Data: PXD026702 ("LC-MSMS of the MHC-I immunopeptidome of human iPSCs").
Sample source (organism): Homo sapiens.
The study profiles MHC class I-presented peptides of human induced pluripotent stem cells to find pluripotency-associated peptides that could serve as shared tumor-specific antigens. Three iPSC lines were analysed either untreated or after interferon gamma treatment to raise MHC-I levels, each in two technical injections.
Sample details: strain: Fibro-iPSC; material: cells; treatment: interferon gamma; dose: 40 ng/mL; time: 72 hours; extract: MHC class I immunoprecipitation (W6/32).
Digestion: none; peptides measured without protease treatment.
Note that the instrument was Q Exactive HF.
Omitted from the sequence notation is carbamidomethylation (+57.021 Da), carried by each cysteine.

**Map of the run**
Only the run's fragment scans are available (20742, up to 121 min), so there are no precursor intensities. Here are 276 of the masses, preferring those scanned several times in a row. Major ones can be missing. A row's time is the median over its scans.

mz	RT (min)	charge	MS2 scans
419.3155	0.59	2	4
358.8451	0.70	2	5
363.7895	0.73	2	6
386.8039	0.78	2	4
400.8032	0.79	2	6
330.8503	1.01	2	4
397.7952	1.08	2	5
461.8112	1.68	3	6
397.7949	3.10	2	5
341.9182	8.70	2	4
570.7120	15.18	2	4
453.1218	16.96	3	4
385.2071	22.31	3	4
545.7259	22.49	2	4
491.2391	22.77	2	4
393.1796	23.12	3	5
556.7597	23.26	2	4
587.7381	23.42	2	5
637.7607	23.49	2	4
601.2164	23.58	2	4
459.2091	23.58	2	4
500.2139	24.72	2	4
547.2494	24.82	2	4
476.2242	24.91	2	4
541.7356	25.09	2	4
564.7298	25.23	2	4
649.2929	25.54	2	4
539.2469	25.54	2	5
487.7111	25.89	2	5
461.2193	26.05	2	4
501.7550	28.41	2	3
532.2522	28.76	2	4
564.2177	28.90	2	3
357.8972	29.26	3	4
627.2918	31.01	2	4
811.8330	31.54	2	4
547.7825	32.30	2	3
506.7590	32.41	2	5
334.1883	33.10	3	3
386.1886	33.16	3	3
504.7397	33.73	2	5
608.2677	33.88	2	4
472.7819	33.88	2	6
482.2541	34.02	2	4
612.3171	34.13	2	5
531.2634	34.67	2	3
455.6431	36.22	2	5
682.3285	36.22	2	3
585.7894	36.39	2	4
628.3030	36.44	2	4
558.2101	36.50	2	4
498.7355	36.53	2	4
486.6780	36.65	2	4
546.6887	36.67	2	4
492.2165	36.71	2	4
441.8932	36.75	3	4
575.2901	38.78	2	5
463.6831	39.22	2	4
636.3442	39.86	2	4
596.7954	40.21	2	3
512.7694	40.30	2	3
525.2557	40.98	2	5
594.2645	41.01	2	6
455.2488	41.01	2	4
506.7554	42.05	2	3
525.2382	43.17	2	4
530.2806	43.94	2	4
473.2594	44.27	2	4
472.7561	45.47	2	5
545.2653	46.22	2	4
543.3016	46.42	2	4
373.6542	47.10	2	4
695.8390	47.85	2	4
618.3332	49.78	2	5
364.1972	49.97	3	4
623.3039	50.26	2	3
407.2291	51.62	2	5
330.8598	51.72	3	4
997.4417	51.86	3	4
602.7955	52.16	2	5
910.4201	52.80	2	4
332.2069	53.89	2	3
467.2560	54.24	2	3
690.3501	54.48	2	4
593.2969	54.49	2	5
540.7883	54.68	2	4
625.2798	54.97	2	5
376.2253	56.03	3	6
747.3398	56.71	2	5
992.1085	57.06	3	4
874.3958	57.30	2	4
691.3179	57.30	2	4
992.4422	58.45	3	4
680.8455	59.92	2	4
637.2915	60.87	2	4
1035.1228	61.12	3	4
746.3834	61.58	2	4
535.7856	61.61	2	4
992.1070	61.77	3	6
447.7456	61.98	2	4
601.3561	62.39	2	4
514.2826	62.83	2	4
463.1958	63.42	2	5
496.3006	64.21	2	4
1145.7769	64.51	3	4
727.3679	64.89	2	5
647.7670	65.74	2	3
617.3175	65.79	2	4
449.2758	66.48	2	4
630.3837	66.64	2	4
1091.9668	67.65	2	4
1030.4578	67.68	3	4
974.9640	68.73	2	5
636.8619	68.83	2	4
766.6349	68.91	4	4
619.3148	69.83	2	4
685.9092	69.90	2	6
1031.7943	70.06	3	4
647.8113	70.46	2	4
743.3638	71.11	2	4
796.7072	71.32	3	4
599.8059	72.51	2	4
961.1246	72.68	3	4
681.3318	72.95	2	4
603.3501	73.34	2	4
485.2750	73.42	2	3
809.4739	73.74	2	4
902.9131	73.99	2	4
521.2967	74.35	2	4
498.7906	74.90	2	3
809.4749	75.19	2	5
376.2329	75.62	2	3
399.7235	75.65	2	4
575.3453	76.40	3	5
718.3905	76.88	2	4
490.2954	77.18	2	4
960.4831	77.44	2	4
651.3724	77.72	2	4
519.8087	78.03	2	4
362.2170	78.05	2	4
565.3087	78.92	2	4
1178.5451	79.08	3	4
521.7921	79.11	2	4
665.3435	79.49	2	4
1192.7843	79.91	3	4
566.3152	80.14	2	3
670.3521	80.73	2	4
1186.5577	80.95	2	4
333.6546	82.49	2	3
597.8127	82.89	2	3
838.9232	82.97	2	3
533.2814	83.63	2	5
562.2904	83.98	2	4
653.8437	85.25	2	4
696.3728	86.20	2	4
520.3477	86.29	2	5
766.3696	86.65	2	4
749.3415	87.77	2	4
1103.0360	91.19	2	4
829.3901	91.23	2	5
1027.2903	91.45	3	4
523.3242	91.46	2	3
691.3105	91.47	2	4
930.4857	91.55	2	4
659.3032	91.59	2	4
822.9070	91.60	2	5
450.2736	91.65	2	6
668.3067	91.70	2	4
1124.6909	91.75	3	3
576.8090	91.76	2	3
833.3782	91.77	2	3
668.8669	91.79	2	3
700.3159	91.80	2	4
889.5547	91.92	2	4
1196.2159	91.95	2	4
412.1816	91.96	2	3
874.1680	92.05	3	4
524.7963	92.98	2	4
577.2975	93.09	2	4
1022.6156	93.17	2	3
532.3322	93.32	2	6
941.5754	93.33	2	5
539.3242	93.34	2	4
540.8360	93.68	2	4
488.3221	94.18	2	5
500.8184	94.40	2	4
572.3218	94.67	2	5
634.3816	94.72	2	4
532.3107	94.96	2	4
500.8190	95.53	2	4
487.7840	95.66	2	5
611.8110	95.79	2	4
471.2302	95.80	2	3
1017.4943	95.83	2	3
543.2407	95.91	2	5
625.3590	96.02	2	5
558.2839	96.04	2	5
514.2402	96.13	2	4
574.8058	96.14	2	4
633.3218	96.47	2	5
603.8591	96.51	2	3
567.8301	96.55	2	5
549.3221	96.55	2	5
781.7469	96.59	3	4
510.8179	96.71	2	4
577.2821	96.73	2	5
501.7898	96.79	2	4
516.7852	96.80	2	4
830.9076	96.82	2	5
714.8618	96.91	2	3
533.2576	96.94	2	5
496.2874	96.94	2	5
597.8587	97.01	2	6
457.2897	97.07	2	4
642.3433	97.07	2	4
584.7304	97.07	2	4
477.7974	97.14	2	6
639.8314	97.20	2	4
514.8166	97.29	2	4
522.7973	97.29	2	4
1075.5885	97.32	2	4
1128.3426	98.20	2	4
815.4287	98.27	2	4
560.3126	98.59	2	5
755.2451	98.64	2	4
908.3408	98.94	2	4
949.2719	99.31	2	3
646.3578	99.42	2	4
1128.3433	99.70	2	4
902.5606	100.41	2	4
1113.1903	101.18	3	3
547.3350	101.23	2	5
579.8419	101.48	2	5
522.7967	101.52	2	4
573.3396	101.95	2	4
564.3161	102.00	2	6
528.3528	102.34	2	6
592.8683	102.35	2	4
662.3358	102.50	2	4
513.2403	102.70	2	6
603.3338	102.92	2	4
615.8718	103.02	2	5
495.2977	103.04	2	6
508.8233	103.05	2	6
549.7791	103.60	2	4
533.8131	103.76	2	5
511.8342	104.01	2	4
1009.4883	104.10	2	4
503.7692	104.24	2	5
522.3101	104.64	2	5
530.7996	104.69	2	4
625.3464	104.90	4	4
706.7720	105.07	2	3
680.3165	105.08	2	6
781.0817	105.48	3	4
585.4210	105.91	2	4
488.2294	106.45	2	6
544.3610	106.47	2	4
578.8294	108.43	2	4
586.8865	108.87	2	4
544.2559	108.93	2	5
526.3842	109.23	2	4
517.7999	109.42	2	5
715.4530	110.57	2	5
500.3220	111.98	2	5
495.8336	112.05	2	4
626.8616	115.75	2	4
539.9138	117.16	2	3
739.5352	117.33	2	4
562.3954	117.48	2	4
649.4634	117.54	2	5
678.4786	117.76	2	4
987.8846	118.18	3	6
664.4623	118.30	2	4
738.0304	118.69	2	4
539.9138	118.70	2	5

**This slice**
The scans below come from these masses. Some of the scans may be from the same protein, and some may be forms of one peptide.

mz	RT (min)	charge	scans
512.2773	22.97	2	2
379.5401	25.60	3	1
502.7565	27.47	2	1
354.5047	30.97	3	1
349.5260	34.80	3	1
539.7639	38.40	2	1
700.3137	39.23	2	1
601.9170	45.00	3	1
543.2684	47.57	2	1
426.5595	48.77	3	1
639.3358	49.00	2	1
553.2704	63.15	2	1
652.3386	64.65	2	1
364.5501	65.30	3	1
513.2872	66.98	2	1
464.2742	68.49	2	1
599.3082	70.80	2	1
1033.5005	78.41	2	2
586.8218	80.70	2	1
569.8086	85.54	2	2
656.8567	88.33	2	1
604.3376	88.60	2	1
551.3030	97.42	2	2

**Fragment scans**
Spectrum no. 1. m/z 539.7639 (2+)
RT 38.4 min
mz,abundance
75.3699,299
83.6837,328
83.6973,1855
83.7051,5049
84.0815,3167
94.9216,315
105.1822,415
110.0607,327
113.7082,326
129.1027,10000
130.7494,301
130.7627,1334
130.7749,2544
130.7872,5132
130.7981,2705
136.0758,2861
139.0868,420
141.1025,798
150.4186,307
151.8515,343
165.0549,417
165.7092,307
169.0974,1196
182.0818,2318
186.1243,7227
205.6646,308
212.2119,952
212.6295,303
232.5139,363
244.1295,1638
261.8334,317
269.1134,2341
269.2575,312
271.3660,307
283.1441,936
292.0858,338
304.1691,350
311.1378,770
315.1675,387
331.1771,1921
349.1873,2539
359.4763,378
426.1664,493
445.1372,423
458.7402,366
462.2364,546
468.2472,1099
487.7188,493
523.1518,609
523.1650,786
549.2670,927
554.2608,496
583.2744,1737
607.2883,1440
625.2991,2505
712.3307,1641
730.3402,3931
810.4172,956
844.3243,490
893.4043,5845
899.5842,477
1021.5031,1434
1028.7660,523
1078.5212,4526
Annotation: 84.0815 (Imm-K-NH3); 136.0758 (Imm-Y); 169.0974 (b2-NH3); 182.0818 (y1); 186.1243 (b2); 269.1134 (y2); 315.1675 (int(DKA)); 331.1771 (b3-H2O); 349.1873 (b3); 426.1664 (int(YFD)); 462.2364 (int(FDKA)); 468.2472 (y4); 554.2608 (int(KYFD)); 583.2744 (y5); 712.3307 (y6-H2O); 730.3402 (y6); 810.4172 (b7); 893.4043 (y7); 1021.5031 (y8); 1078.5212 (precursor)
Peptide call: GKYFDKASY [99%]
From: Transketolase (TKT, P29401)

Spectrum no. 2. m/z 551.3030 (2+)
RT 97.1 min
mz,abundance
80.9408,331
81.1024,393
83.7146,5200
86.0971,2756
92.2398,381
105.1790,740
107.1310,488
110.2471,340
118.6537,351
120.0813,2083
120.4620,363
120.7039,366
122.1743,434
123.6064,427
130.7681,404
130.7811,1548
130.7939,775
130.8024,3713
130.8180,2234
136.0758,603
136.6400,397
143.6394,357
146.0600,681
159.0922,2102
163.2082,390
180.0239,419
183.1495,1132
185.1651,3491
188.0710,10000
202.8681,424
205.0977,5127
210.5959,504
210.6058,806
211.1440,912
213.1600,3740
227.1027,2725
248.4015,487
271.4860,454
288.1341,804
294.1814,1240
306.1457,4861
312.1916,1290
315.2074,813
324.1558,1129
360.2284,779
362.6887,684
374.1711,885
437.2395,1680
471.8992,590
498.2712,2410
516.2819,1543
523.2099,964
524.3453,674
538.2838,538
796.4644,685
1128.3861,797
Annotation: 86.0971 (Imm-L/I); 120.0813 (Imm-F); 159.0922 (Imm-W); 185.1651 (a2); 205.0977 (y1); 213.1600 (b2); 288.1341 (y2-H2O); 294.1814 (int(PLT-H2O)); 306.1457 (y2); 312.1916 (int(PLT)); 324.1558 (int(PEP)); 360.2284 (b3); 374.1711 (int(FPE)); 437.2395 (int(PEPL)); 498.2712 (y4-H2O); 516.2819 (y4); 796.4644 (b7)
Peptide call: VLFPEPLTW [99%]
From: Monoacylglycerol lipase ABHD2 (ABHD2, P08910)

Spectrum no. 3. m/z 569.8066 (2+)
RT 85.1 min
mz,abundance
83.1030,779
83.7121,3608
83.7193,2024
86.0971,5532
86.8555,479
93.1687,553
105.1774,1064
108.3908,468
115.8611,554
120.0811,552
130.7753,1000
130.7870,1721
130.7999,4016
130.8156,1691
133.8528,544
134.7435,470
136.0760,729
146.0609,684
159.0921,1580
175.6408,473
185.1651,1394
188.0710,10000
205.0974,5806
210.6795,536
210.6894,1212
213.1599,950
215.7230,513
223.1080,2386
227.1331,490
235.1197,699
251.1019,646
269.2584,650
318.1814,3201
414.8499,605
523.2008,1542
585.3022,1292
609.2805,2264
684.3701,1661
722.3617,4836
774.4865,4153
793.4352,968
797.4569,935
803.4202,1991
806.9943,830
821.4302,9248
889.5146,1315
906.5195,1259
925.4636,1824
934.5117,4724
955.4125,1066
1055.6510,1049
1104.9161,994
Annotation: 86.0971 (Imm-L/I); 136.0760 (Imm-Y); 159.0921 (Imm-W); 185.1651 (int(IV-CO)); 205.0974 (y1); 213.1599 (int(IV)); 235.1197 (b2); 318.1814 (y2); 585.3022 (int(PPNYI)); 609.2805 (b5); 684.3701 (int(PPNYIV)); 722.3617 (b6); 793.4352 (a7); 803.4202 (b7-H2O); 821.4302 (b7); 906.5195 (a8); 934.5117 (b8)
Peptide call: HPPNYIVLW [99%]
From: WD repeat-containing protein 11 (WDR11, Q9BZH6)

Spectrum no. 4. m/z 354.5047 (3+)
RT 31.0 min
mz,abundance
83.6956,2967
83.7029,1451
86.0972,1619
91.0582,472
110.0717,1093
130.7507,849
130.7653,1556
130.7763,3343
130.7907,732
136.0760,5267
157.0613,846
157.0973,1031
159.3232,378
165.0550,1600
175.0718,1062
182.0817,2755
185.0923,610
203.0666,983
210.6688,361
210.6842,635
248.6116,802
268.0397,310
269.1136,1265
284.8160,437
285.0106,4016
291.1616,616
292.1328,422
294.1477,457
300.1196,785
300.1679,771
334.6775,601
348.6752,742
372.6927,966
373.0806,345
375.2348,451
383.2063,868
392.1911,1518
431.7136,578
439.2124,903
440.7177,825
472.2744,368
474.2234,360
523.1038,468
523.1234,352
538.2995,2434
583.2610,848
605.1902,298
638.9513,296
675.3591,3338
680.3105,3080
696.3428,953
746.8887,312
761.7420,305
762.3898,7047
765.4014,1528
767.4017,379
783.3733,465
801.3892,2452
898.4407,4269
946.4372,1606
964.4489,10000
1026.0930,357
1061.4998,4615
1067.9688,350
Annotation: 86.0972 (Imm-L/I); 110.0717 (Imm-H); 136.0760 (Imm-Y); 157.0973 (a2); 175.0718 (int(SD-CO)); 182.0817 (y1); 185.0923 (b2); 203.0666 (int(SD)); 269.1136 (y2); 300.1196 (b3); 372.6927 (y6-H2O^2); 431.7136 (b8-H2O^2); 439.2124 (y7^2); 440.7177 (b8^2); 538.2995 (y4); 675.3591 (y5); 680.3105 (b6); 762.3898 (y6); 946.4372 (y8-H2O); 964.4489 (y8); 1061.4998 (precursor)
Peptide call: PSDSHRLSY [99%]
From: Neuropeptide Y receptor type 1 (NPY1R, P25929)

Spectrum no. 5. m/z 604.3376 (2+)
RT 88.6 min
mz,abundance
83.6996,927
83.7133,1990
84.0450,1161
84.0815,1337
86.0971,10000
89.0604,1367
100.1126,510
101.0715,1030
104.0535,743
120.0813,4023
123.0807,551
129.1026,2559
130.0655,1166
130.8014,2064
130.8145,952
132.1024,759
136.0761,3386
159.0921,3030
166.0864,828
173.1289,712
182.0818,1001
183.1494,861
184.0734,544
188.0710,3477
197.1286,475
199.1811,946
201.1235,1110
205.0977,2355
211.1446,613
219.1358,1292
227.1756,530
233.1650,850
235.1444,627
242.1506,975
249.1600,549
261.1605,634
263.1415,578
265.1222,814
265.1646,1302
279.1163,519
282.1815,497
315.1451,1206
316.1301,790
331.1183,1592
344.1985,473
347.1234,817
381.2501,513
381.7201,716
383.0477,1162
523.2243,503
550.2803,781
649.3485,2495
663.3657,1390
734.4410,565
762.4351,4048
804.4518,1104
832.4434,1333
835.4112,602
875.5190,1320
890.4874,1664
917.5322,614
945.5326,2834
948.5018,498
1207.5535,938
Annotation: 84.0450 (Imm-Q-NH3); 86.0971 (Imm-L/I); 101.0715 (Imm-Q); 104.0535 (Imm-M); 159.0921 (Imm-W); 183.1494 (a2); 205.0977 (y1); 211.1446 (b2); 315.1451 (y2-H2O); 316.1301 (y2-NH3); 381.7201 (b7^2); 550.2803 (int(PMIHA)); 649.3485 (int(PMIHAV)); 663.3657 (b6); 734.4410 (a7); 762.4351 (b7); 875.5190 (b8)
Peptide call: IPMIHAVLQW [90%]
From: ATP-dependent RNA helicase DDX24 (DDX24, Q9GZR7)

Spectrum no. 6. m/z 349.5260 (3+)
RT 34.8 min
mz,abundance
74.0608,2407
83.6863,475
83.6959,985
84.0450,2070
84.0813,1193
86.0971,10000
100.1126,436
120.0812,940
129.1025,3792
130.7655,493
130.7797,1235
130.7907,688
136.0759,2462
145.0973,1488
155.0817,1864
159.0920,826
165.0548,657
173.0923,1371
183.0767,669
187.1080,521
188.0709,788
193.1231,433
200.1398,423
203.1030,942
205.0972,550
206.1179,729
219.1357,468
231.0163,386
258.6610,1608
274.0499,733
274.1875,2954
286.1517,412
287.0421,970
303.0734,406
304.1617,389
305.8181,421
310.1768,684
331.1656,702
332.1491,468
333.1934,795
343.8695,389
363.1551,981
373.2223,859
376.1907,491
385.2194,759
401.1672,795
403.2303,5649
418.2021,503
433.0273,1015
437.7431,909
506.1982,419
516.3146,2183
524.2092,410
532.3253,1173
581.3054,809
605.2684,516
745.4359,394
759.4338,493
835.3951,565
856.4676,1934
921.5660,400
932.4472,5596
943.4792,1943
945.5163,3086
Annotation: 74.0608 (a1); 84.0450 (Imm-E-H2O); 84.0813 (Imm-K-NH3); 145.0973 (a2); 155.0817 (b2-H2O); 159.0920 (Imm-W); 173.0923 (b2); 205.0972 (y1); 333.1934 (y2); 373.2223 (y6^2); 437.7431 (y7^2); 532.3253 (y4); 745.4359 (y6); 856.4676 (y7-H2O); 945.5163 (y8)
Peptide call: TAENVAKKW [99%]
From: Acetyl-CoA acetyltransferase, cytosolic (ACAT2, Q9BWD1)

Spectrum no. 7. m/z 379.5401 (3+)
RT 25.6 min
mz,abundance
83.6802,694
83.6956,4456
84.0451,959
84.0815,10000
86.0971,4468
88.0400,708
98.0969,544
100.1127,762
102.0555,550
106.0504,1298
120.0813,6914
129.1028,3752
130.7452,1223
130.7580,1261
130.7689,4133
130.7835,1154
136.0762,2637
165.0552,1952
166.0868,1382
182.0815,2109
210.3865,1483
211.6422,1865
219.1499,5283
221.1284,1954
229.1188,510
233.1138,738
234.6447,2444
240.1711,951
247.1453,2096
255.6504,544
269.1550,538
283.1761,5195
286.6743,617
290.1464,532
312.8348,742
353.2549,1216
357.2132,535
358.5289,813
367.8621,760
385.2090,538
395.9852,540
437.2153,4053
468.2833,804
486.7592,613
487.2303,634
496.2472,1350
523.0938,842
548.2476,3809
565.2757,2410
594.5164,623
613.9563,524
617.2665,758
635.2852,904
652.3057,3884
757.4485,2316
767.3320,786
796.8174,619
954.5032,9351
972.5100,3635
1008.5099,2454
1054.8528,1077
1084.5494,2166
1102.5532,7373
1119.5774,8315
Annotation: 84.0451 (Imm-Q-NH3); 84.0815 (Imm-K-NH3); 86.0971 (Imm-L/I); 88.0400 (Imm-D); 120.0813 (Imm-F); 129.1028 (b2^2); 166.0868 (y1); 234.6447 (b4-NH3^2); 240.1711 (b2-NH3); 286.6743 (b5^2); 353.2549 (b3-NH3); 357.2132 (int(KID)); 437.2153 (y3); 468.2833 (b4-NH3); 487.2303 (int(DSQR)); 496.2472 (y8-NH3^2); 548.2476 (y4-NH3); 565.2757 (y4); 635.2852 (y5-NH3); 652.3057 (y5); 767.3320 (y6); 954.5032 (b8-NH3); 1008.5099 (y8)
Peptide call: KKIDSQRDF [99%]
From: Acetyl-CoA carboxylase 1 (ACACA, Q13085)

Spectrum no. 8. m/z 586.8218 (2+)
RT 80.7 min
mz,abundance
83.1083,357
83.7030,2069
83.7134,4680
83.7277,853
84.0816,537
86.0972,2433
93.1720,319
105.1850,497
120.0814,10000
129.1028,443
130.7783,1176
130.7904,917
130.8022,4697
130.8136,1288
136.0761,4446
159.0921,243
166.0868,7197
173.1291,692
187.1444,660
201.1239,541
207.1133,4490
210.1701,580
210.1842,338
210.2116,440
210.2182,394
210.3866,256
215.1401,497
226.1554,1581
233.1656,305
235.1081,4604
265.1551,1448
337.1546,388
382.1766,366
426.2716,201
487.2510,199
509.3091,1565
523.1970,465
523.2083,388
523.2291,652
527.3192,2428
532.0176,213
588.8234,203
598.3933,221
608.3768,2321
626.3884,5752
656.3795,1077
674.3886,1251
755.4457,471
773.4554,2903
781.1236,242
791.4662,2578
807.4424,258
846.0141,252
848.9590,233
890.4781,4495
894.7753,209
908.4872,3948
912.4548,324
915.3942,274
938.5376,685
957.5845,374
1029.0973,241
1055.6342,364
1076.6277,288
Annotation: 84.0816 (Imm-K-NH3); 86.0972 (Imm-L/I); 120.0814 (Imm-F); 136.0761 (Imm-Y); 166.0868 (y1); 173.1291 (int(SI-CO)); 187.1444 (int(IT-CO)); 201.1239 (int(SI)); 207.1133 (a2); 215.1401 (int(IT)); 226.1554 (int(PK)); 235.1081 (b2); 265.1551 (y2); 382.1766 (b3); 426.2716 (int(PKSI)); 527.3192 (int(PKSIT)); 626.3884 (int(PKSITV)); 773.4554 (y7-H2O); 791.4662 (y7); 807.4424 (b7); 890.4781 (b8-H2O); 908.4872 (b8); 938.5376 (y8)
Peptide call: YAFPKSITVF [99%]
From: Monocarboxylate transporter 1 (SLC16A1, P53985)

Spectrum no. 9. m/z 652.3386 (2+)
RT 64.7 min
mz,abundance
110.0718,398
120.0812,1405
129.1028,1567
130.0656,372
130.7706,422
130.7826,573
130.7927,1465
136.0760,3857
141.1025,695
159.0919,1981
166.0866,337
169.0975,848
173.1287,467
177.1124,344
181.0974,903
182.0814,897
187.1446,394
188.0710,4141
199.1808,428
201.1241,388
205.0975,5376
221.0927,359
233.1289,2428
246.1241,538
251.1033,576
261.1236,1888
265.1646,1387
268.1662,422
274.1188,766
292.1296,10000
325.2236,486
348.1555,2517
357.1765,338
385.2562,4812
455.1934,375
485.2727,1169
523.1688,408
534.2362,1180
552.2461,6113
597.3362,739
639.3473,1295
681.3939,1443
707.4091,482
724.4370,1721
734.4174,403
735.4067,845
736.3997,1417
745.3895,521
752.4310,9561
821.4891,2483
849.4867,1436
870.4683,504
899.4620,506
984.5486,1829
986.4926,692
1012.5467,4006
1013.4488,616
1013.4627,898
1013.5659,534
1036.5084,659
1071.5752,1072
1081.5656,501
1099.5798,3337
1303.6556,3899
Annotation: 136.0760 (Imm-Y); 141.1025 (a2); 159.0919 (Imm-W); 169.0975 (b2); 205.0975 (y1); 233.1289 (int(PY-CO)); 251.1033 (int(YS)); 261.1236 (int(PY)); 268.1662 (b3); 274.1188 (y2-H2O); 292.1296 (y2); 325.2236 (int(PVK)); 348.1555 (int(PYS)); 357.1765 (int(ENI)); 455.1934 (y3); 485.2727 (int(KENI)); 534.2362 (y4-H2O); 552.2461 (y4); 639.3473 (b6); 681.3939 (int(PVKENI)); 724.4370 (a7); 734.4174 (b7-H2O); 735.4067 (b7-NH3); 752.4310 (b7); 821.4891 (a8); 849.4867 (b8); 984.5486 (a9); 1012.5467 (b9); 1036.5084 (y8); 1081.5656 (b10-H2O); 1099.5798 (b10)
Peptide call: APVKENIPYSW [99%]
From: Rhophilin-2 (RHPN2, Q8IUC4)

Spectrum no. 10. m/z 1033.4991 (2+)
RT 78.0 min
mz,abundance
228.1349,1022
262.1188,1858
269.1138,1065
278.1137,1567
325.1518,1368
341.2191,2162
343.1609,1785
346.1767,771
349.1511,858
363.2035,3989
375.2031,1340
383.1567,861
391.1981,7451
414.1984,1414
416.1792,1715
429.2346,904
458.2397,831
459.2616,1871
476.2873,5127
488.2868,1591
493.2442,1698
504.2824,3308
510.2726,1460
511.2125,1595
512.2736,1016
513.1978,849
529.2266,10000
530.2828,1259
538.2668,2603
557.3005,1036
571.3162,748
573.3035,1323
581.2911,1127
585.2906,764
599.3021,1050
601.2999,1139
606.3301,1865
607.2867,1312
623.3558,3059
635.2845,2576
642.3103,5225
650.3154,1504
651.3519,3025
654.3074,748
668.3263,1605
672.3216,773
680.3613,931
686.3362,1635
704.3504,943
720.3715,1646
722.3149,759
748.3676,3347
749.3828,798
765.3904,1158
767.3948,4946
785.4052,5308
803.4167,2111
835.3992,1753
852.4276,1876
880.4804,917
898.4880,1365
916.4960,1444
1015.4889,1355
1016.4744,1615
Annotation: none
Peptide call: not identified

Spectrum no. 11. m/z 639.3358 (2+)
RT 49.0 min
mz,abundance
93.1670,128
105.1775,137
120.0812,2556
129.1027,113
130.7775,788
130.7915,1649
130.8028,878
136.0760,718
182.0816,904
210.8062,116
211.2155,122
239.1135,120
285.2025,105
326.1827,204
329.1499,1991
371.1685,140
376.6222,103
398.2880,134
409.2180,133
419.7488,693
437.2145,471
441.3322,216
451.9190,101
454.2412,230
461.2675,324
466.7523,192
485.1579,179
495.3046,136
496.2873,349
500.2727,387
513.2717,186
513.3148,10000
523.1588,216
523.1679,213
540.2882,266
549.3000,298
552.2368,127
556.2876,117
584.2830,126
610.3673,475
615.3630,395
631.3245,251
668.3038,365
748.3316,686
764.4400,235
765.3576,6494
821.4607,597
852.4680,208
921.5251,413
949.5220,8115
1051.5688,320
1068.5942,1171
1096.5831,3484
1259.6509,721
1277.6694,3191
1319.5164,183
Annotation: 120.0812 (Imm-F); 136.0760 (Imm-Y); 182.0816 (y1); 285.2025 (b2); 329.1499 (y2); 398.2880 (b3); 437.2145 (int(PPGGQ)); 466.7523 (b9-NH3^2); 495.3046 (b4-H2O); 496.2873 (b4-NH3); 513.3148 (b4); 540.2882 (b10-NH3^2); 584.2830 (int(PPGGQF)); 610.3673 (b5); 668.3038 (y6); 748.3316 (y7-NH3); 764.4400 (b7); 765.3576 (y7); 821.4607 (b8); 921.5251 (a9); 949.5220 (b9); 1068.5942 (a10); 1096.5831 (b10); 1277.6694 (precursor)
Peptide call: RKLDPPGGQFY [99%]
From: CD2 antigen cytoplasmic tail-binding protein 2 (CD2BP2, O95400)

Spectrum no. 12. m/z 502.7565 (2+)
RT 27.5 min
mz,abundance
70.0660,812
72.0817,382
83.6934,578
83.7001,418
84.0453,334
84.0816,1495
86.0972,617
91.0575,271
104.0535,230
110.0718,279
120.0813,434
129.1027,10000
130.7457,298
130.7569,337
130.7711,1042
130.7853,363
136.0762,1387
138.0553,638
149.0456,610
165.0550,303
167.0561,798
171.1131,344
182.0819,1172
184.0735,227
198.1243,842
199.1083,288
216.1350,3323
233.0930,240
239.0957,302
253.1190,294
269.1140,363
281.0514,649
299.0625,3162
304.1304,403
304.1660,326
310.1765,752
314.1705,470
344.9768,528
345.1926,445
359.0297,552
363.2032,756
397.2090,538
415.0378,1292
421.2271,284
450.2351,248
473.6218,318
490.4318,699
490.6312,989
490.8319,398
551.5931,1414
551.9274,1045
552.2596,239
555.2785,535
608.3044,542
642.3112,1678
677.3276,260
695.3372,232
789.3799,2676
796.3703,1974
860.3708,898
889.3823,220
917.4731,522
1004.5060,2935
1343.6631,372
Annotation: 84.0816 (Imm-K-NH3); 120.0813 (Imm-F); 136.0762 (Imm-Y); 182.0819 (y1); 198.1243 (b2-H2O); 199.1083 (b2-NH3); 216.1350 (b2); 310.1765 (y2); 345.1926 (b3-H2O); 363.2032 (b3); 397.2090 (y3); 450.2351 (b4); 555.2785 (y5); 608.3044 (b6); 642.3112 (y6); 677.3276 (b7-H2O); 695.3372 (b7); 789.3799 (y7); 917.4731 (y8); 1004.5060 (precursor)
Peptide call: SKFSSASKY [99%]
From: Eukaryotic translation initiation factor 4B (EIF4B, P23588)

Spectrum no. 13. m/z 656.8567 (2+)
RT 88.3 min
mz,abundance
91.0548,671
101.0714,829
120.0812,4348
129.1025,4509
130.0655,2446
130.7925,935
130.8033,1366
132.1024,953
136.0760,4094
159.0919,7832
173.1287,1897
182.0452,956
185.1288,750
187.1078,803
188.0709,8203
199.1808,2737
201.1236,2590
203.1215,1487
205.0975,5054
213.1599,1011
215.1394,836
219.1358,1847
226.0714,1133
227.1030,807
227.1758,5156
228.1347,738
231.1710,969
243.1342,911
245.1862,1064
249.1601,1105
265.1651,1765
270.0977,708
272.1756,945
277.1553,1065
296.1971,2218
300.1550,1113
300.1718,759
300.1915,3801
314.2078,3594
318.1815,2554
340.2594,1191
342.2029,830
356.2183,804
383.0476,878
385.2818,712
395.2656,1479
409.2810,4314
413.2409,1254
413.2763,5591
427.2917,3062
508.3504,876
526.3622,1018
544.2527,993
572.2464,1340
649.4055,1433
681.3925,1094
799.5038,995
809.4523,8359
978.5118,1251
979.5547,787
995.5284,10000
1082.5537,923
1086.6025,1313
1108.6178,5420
Annotation: 101.0714 (Imm-Q); 159.0919 (Imm-W); 205.0975 (y1); 300.1718 (y2-H2O); 318.1815 (y2); 681.3925 (b6); 809.4523 (b7); 978.5118 (b8-NH3); 995.5284 (b8); 1108.6178 (b9)
Peptide call: KPIQDVQWLW [90%]
From: WD repeat-containing protein 11 (WDR11, Q9BZH6)

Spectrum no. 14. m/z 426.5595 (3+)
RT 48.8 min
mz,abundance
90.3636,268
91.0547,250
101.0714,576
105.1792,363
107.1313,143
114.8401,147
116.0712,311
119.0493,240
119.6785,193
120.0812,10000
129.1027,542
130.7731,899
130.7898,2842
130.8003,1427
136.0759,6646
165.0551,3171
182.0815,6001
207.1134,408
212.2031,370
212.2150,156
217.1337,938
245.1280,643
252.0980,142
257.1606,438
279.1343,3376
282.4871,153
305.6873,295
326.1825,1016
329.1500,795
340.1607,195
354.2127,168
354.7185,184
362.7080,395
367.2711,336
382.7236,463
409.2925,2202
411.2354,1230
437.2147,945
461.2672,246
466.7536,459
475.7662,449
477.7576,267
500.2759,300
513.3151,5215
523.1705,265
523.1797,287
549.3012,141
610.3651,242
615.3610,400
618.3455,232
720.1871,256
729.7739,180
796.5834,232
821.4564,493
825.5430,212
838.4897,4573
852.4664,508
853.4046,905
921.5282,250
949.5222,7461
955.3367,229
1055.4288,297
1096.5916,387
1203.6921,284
Same neutral mass as scan 11, at another charge and at about the same time. Shared peaks include that scan's b4, b5, b8, b9, b10, y1 and y2.
Annotation: 101.0714 (Imm-Q); 120.0812 (Imm-F); 136.0759 (Imm-Y); 182.0815 (y1); 257.1606 (b4^2); 305.6873 (b5^2); 329.1500 (y2); 340.1607 (int(PGGQ)); 354.2127 (b6^2); 382.7236 (b7^2); 411.2354 (b8^2); 437.2147 (int(PPGGQ)); 466.7536 (b9-NH3^2); 513.3151 (b4); 610.3651 (b5); 821.4564 (b8); 921.5282 (a9); 949.5222 (b9); 1096.5916 (b10)
Peptide call: RKLDPPGGQFY [99%]
From: CD2 antigen cytoplasmic tail-binding protein 2 (CD2BP2, O95400)

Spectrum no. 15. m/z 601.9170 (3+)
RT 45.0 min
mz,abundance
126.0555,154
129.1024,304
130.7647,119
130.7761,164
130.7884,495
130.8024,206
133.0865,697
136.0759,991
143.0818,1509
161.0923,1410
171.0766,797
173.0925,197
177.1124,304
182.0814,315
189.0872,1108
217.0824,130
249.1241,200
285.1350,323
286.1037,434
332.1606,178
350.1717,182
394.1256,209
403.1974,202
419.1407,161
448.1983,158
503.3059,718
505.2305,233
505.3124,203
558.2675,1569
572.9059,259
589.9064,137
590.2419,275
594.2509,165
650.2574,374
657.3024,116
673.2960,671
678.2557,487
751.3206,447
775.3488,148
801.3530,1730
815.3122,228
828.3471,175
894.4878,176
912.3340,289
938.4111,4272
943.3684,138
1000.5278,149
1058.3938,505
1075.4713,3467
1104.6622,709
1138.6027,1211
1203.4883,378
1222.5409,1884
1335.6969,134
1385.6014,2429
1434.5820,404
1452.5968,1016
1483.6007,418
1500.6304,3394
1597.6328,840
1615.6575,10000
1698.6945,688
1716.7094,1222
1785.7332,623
Annotation: 136.0759 (Imm-Y); 161.0923 (a2); 171.0766 (b2-H2O); 182.0814 (y1); 189.0872 (b2); 217.0824 (int(TD)); 285.1350 (int(FH)); 286.1037 (b3-H2O); 394.1256 (int(DDY)); 419.1407 (b4); 448.1983 (int(YFH)); 558.2675 (y4); 572.9059 (y13^3); 673.2960 (y5); 801.3530 (y6); 938.4111 (y7); 1075.4713 (y8); 1222.5409 (y9); 1385.6014 (y10); 1483.6007 (y11-NH3); 1500.6304 (y11); 1597.6328 (y12-H2O); 1615.6575 (y12); 1698.6945 (y13-H2O); 1716.7094 (y13)
Peptide call: STDDYFHHQDGYRY [99%]
From: NEDD4-binding protein 2-like 2 (N4BP2L2, Q92802)

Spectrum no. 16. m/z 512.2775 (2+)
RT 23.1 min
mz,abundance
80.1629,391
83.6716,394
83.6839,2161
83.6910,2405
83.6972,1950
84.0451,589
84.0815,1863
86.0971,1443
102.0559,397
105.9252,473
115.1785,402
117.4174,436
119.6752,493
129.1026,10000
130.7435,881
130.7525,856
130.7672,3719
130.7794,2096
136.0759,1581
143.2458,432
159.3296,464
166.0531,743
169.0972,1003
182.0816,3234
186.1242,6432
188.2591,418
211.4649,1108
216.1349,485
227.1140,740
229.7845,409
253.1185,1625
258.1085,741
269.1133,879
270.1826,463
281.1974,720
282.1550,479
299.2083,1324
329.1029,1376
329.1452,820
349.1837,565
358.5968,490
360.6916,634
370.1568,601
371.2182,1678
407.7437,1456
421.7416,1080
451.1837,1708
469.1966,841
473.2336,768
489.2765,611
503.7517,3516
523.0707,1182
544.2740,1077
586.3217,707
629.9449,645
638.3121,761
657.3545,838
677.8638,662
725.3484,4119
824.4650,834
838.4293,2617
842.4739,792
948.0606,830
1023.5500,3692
Annotation: 84.0451 (Imm-E-H2O); 84.0815 (Imm-K-NH3); 86.0971 (Imm-L/I); 102.0559 (Imm-E); 136.0759 (Imm-Y); 169.0972 (b2-NH3); 182.0816 (y1); 186.1242 (b2); 253.1185 (y2); 281.1974 (b3-H2O); 299.2083 (b3); 329.1452 (int(QEA)); 421.7416 (b8^2); 473.2336 (int(SKQE)); 638.3121 (y5); 725.3484 (y6); 824.4650 (b8-H2O); 838.4293 (y7); 842.4739 (b8); 1023.5500 (precursor)
Peptide call: GKISKQEAY [99%]
From: Ras GTPase-activating protein 1 (RASA1, P20936)

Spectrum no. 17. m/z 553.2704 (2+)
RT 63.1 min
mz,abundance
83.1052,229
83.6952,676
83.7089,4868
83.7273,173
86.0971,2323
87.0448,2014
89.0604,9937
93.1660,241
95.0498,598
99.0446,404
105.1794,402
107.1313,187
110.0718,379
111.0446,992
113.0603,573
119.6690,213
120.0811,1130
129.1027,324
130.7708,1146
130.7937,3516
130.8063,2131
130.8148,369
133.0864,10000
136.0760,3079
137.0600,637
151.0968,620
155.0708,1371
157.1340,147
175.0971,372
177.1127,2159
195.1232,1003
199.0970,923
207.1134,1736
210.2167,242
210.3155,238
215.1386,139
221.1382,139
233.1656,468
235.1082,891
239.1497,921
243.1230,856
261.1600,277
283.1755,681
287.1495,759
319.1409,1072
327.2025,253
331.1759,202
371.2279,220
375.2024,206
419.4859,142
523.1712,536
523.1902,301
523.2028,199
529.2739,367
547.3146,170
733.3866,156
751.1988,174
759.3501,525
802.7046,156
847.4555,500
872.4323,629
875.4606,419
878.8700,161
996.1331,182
Annotation: none
Peptide call: none found

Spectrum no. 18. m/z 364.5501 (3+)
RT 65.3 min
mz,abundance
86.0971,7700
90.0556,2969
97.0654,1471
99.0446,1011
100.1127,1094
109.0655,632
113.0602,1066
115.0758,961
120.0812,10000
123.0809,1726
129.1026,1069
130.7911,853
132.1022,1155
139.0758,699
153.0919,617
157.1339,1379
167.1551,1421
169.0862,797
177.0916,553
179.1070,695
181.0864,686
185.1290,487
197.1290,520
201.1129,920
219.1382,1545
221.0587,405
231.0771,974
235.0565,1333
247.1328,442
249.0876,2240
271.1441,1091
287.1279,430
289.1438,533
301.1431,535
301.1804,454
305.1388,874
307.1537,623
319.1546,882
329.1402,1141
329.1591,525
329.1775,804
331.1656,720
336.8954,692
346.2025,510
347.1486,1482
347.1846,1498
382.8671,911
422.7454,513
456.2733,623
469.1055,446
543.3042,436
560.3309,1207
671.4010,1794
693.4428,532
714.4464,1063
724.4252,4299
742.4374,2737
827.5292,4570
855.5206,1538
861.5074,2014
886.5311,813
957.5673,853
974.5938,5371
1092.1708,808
Annotation: 86.0971 (Imm-L/I); 90.0556 (y1); 120.0812 (Imm-F); 456.2733 (b3); 543.3042 (b4); 671.4010 (b5); 714.4464 (a6); 724.4252 (b6-H2O); 742.4374 (b6); 827.5292 (a7); 855.5206 (b7)
Peptide call: RLWSKAIFA [99%]
From: Large ribosomal subunit protein eL33 (RPL35A, P18077)

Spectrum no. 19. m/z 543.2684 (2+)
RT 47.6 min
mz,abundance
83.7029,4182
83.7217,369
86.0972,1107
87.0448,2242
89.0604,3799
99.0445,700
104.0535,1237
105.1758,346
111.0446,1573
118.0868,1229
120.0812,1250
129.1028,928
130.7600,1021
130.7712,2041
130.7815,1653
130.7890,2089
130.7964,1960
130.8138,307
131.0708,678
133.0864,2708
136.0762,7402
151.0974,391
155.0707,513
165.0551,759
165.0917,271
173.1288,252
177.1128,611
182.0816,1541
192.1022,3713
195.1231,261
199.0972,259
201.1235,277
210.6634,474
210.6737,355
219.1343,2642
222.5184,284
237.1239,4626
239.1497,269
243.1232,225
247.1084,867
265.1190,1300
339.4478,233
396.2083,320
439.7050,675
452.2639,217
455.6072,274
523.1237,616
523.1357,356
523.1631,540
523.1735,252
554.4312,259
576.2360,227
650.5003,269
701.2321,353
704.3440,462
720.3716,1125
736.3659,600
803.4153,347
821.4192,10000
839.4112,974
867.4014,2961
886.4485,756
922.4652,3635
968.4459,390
Annotation: 104.0535 (Imm-M); 118.0868 (y1); 136.0762 (Imm-Y); 201.1235 (y2-H2O); 219.1343 (y2); 237.1239 (a2); 247.1084 (b2-H2O); 265.1190 (b2); 720.3716 (y6); 736.3659 (b6); 803.4153 (y7-H2O); 821.4192 (y7); 839.4112 (a7); 867.4014 (b7); 922.4652 (y8); 968.4459 (b8)
Peptide call: YTTDRVMTV [99%]
From: Histone deacetylase 2 (HDAC2, Q92769) (or a close relative)

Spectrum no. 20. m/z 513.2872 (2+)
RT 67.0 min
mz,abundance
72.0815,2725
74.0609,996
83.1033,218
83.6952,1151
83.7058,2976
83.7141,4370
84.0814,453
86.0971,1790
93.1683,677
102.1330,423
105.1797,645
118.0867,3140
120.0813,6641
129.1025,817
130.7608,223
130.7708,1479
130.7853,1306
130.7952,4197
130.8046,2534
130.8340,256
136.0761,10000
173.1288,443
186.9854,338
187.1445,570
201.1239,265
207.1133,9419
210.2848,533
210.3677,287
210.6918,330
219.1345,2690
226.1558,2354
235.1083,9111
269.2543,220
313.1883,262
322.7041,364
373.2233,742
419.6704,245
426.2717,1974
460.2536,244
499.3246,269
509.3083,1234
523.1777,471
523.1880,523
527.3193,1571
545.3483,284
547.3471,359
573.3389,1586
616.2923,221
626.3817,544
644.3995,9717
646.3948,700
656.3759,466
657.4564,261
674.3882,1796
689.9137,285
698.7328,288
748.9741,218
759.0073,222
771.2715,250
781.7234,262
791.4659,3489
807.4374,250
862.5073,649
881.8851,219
Against scan 8, the neutral mass is about 147.07 Da lighter. Recurring here: that scan's b2 and b7. Moved by the same mass: scan 8's y2 to 118.0867 (y1 here), y7 to 644.3995 (y6 here), y8 to 791.4659 (y7 here).
Annotation: 72.0815 (Imm-V); 74.0609 (Imm-T); 84.0814 (Imm-K-NH3); 86.0971 (Imm-L/I); 118.0867 (y1); 120.0813 (Imm-F); 136.0761 (Imm-Y); 201.1239 (y2-H2O); 207.1133 (a2); 219.1345 (y2); 226.1558 (int(PK)); 235.1083 (b2); 313.1883 (int(PKS)); 322.7041 (y6^2); 373.2233 (int(FPK)); 426.2717 (int(PKSI)); 460.2536 (int(FPKS)); 527.3193 (int(PKSIT)); 547.3471 (y5); 644.3995 (y6); 791.4659 (y7); 807.4374 (b7); 862.5073 (y8)
Peptide call: YAFPKSITV [99%]
From: Monocarboxylate transporter 1 (SLC16A1, P53985)

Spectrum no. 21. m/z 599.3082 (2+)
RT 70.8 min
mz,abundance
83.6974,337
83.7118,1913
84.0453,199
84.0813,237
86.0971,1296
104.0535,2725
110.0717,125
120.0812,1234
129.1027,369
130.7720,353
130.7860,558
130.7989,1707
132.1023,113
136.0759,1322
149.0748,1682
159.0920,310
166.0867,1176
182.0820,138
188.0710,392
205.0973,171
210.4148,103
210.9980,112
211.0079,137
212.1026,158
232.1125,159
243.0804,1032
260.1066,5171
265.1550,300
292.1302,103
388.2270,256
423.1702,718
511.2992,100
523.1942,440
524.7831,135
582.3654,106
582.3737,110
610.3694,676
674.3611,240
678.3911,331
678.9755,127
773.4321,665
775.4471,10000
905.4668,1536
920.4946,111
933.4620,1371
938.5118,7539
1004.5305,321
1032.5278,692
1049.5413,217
Annotation: 84.0453 (Imm-Q-NH3); 86.0971 (Imm-L/I); 104.0535 (Imm-M); 120.0812 (Imm-F); 136.0759 (Imm-Y); 166.0867 (y1); 232.1125 (a2); 243.0804 (b2-NH3); 260.1066 (b2); 265.1550 (y2); 292.1302 (int(QY)); 388.2270 (y7^2); 423.1702 (b3); 511.2992 (int(PGRSL)); 524.7831 (y9-H2O^2); 610.3694 (int(PGRSLV)); 678.3911 (y6); 775.4471 (y7); 905.4668 (a8); 920.4946 (y8-H2O); 933.4620 (b8); 938.5118 (y8); 1004.5305 (a9); 1032.5278 (b9); 1049.5413 (y9-NH3)
Peptide call: MQYPGRSLVF [99%]
From: ATP-dependent RNA helicase DDX24 (DDX24, Q9GZR7)

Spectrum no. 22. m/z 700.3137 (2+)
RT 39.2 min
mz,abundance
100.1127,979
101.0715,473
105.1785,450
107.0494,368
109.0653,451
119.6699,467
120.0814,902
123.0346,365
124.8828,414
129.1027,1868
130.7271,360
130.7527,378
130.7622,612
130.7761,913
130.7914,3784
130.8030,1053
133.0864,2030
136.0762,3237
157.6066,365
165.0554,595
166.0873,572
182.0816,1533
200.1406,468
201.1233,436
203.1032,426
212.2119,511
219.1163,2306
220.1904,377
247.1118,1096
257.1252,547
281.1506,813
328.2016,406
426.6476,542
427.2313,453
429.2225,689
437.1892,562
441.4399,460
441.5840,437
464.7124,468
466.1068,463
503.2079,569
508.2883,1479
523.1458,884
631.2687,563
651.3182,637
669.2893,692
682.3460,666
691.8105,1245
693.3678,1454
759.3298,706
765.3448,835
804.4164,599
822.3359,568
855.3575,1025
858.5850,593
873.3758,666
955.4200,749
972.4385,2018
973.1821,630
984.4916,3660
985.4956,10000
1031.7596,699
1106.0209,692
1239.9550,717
Annotation: 101.0715 (Imm-Q); 136.0762 (Imm-Y); 182.0816 (y1); 203.1032 (b2); 281.1506 (y2); 503.2079 (b5); 631.2687 (b6); 759.3298 (b7); 855.3575 (b8-H2O); 873.3758 (b8); 955.4200 (b9-NH3); 972.4385 (b9)
Peptide call: TTDGQQQNVM[Oxidation]VY [99%]
From: Nuclear transcription factor Y subunit beta (NFYB, P25208)

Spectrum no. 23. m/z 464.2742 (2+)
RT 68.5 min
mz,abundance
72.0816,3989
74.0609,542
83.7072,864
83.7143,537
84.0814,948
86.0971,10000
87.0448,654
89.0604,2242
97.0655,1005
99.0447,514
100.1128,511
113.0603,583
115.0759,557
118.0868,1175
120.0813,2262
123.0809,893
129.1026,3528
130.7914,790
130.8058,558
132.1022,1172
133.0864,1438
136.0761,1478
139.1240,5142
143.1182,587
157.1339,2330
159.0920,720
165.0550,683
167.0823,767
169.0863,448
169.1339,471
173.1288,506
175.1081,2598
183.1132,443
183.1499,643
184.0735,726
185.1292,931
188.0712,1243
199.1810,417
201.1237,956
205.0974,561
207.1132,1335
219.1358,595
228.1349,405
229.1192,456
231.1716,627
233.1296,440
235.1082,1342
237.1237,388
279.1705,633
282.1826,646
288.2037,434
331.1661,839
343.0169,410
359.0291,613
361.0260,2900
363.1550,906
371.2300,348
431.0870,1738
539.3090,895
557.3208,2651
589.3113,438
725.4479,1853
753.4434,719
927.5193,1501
Annotation: none
Peptide call: none found

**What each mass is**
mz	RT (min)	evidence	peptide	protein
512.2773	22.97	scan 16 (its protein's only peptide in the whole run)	GKISKQEAY	RASA1 (rests on one peptide)
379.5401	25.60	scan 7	KKIDSQRDF	ACACA
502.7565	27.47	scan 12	SKFSSASKY	EIF4B
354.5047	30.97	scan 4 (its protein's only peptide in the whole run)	PSDSHRLSY	NPY1R (rests on one peptide)
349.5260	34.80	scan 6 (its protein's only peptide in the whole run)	TAENVAKKW	ACAT2 (rests on one peptide)
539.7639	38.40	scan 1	GKYFDKASY	TKT
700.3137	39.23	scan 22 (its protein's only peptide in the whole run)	TTDGQQQNVM[Oxidation]VY	NFYB (rests on one peptide)
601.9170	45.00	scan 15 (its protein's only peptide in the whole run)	STDDYFHHQDGYRY	N4BP2L2 (rests on one peptide)
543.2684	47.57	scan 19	YTTDRVMTV	HDAC2 (or a close relative)
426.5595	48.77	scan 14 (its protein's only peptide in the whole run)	RKLDPPGGQFY	CD2BP2 (rests on one peptide)
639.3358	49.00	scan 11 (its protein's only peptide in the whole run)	RKLDPPGGQFY	CD2BP2 (rests on one peptide)
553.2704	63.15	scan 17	unknown	-
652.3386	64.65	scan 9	APVKENIPYSW	RHPN2
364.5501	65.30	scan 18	RLWSKAIFA	RPL35A
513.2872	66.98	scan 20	YAFPKSITV	SLC16A1
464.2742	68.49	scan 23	unknown	-
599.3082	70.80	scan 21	MQYPGRSLVF	DDX24
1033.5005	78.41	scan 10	unknown	-
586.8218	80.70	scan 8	YAFPKSITVF	SLC16A1
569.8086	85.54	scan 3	HPPNYIVLW	WDR11
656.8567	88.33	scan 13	KPIQDVQWLW	WDR11
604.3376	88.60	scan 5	IPMIHAVLQW	DDX24
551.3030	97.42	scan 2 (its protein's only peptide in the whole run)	VLFPEPLTW	ABHD2 (rests on one peptide)

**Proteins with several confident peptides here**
- Scans 3 and 13: 2 peptides of WD repeat-containing protein 11 (WDR11, Q9BZH6). These scans cover residues 114-123 and 136-144 of its 1224 residues.
- Scans 5 and 21: 2 peptides of ATP-dependent RNA helicase DDX24 (DDX24, Q9GZR7). These scans cover residues 249-258 and 584-593 of its 859 residues.
- Scans 8 and 20: 2 peptides of Monocarboxylate transporter 1 (SLC16A1, P53985). These scans cover residues 34-43 of its 500 residues.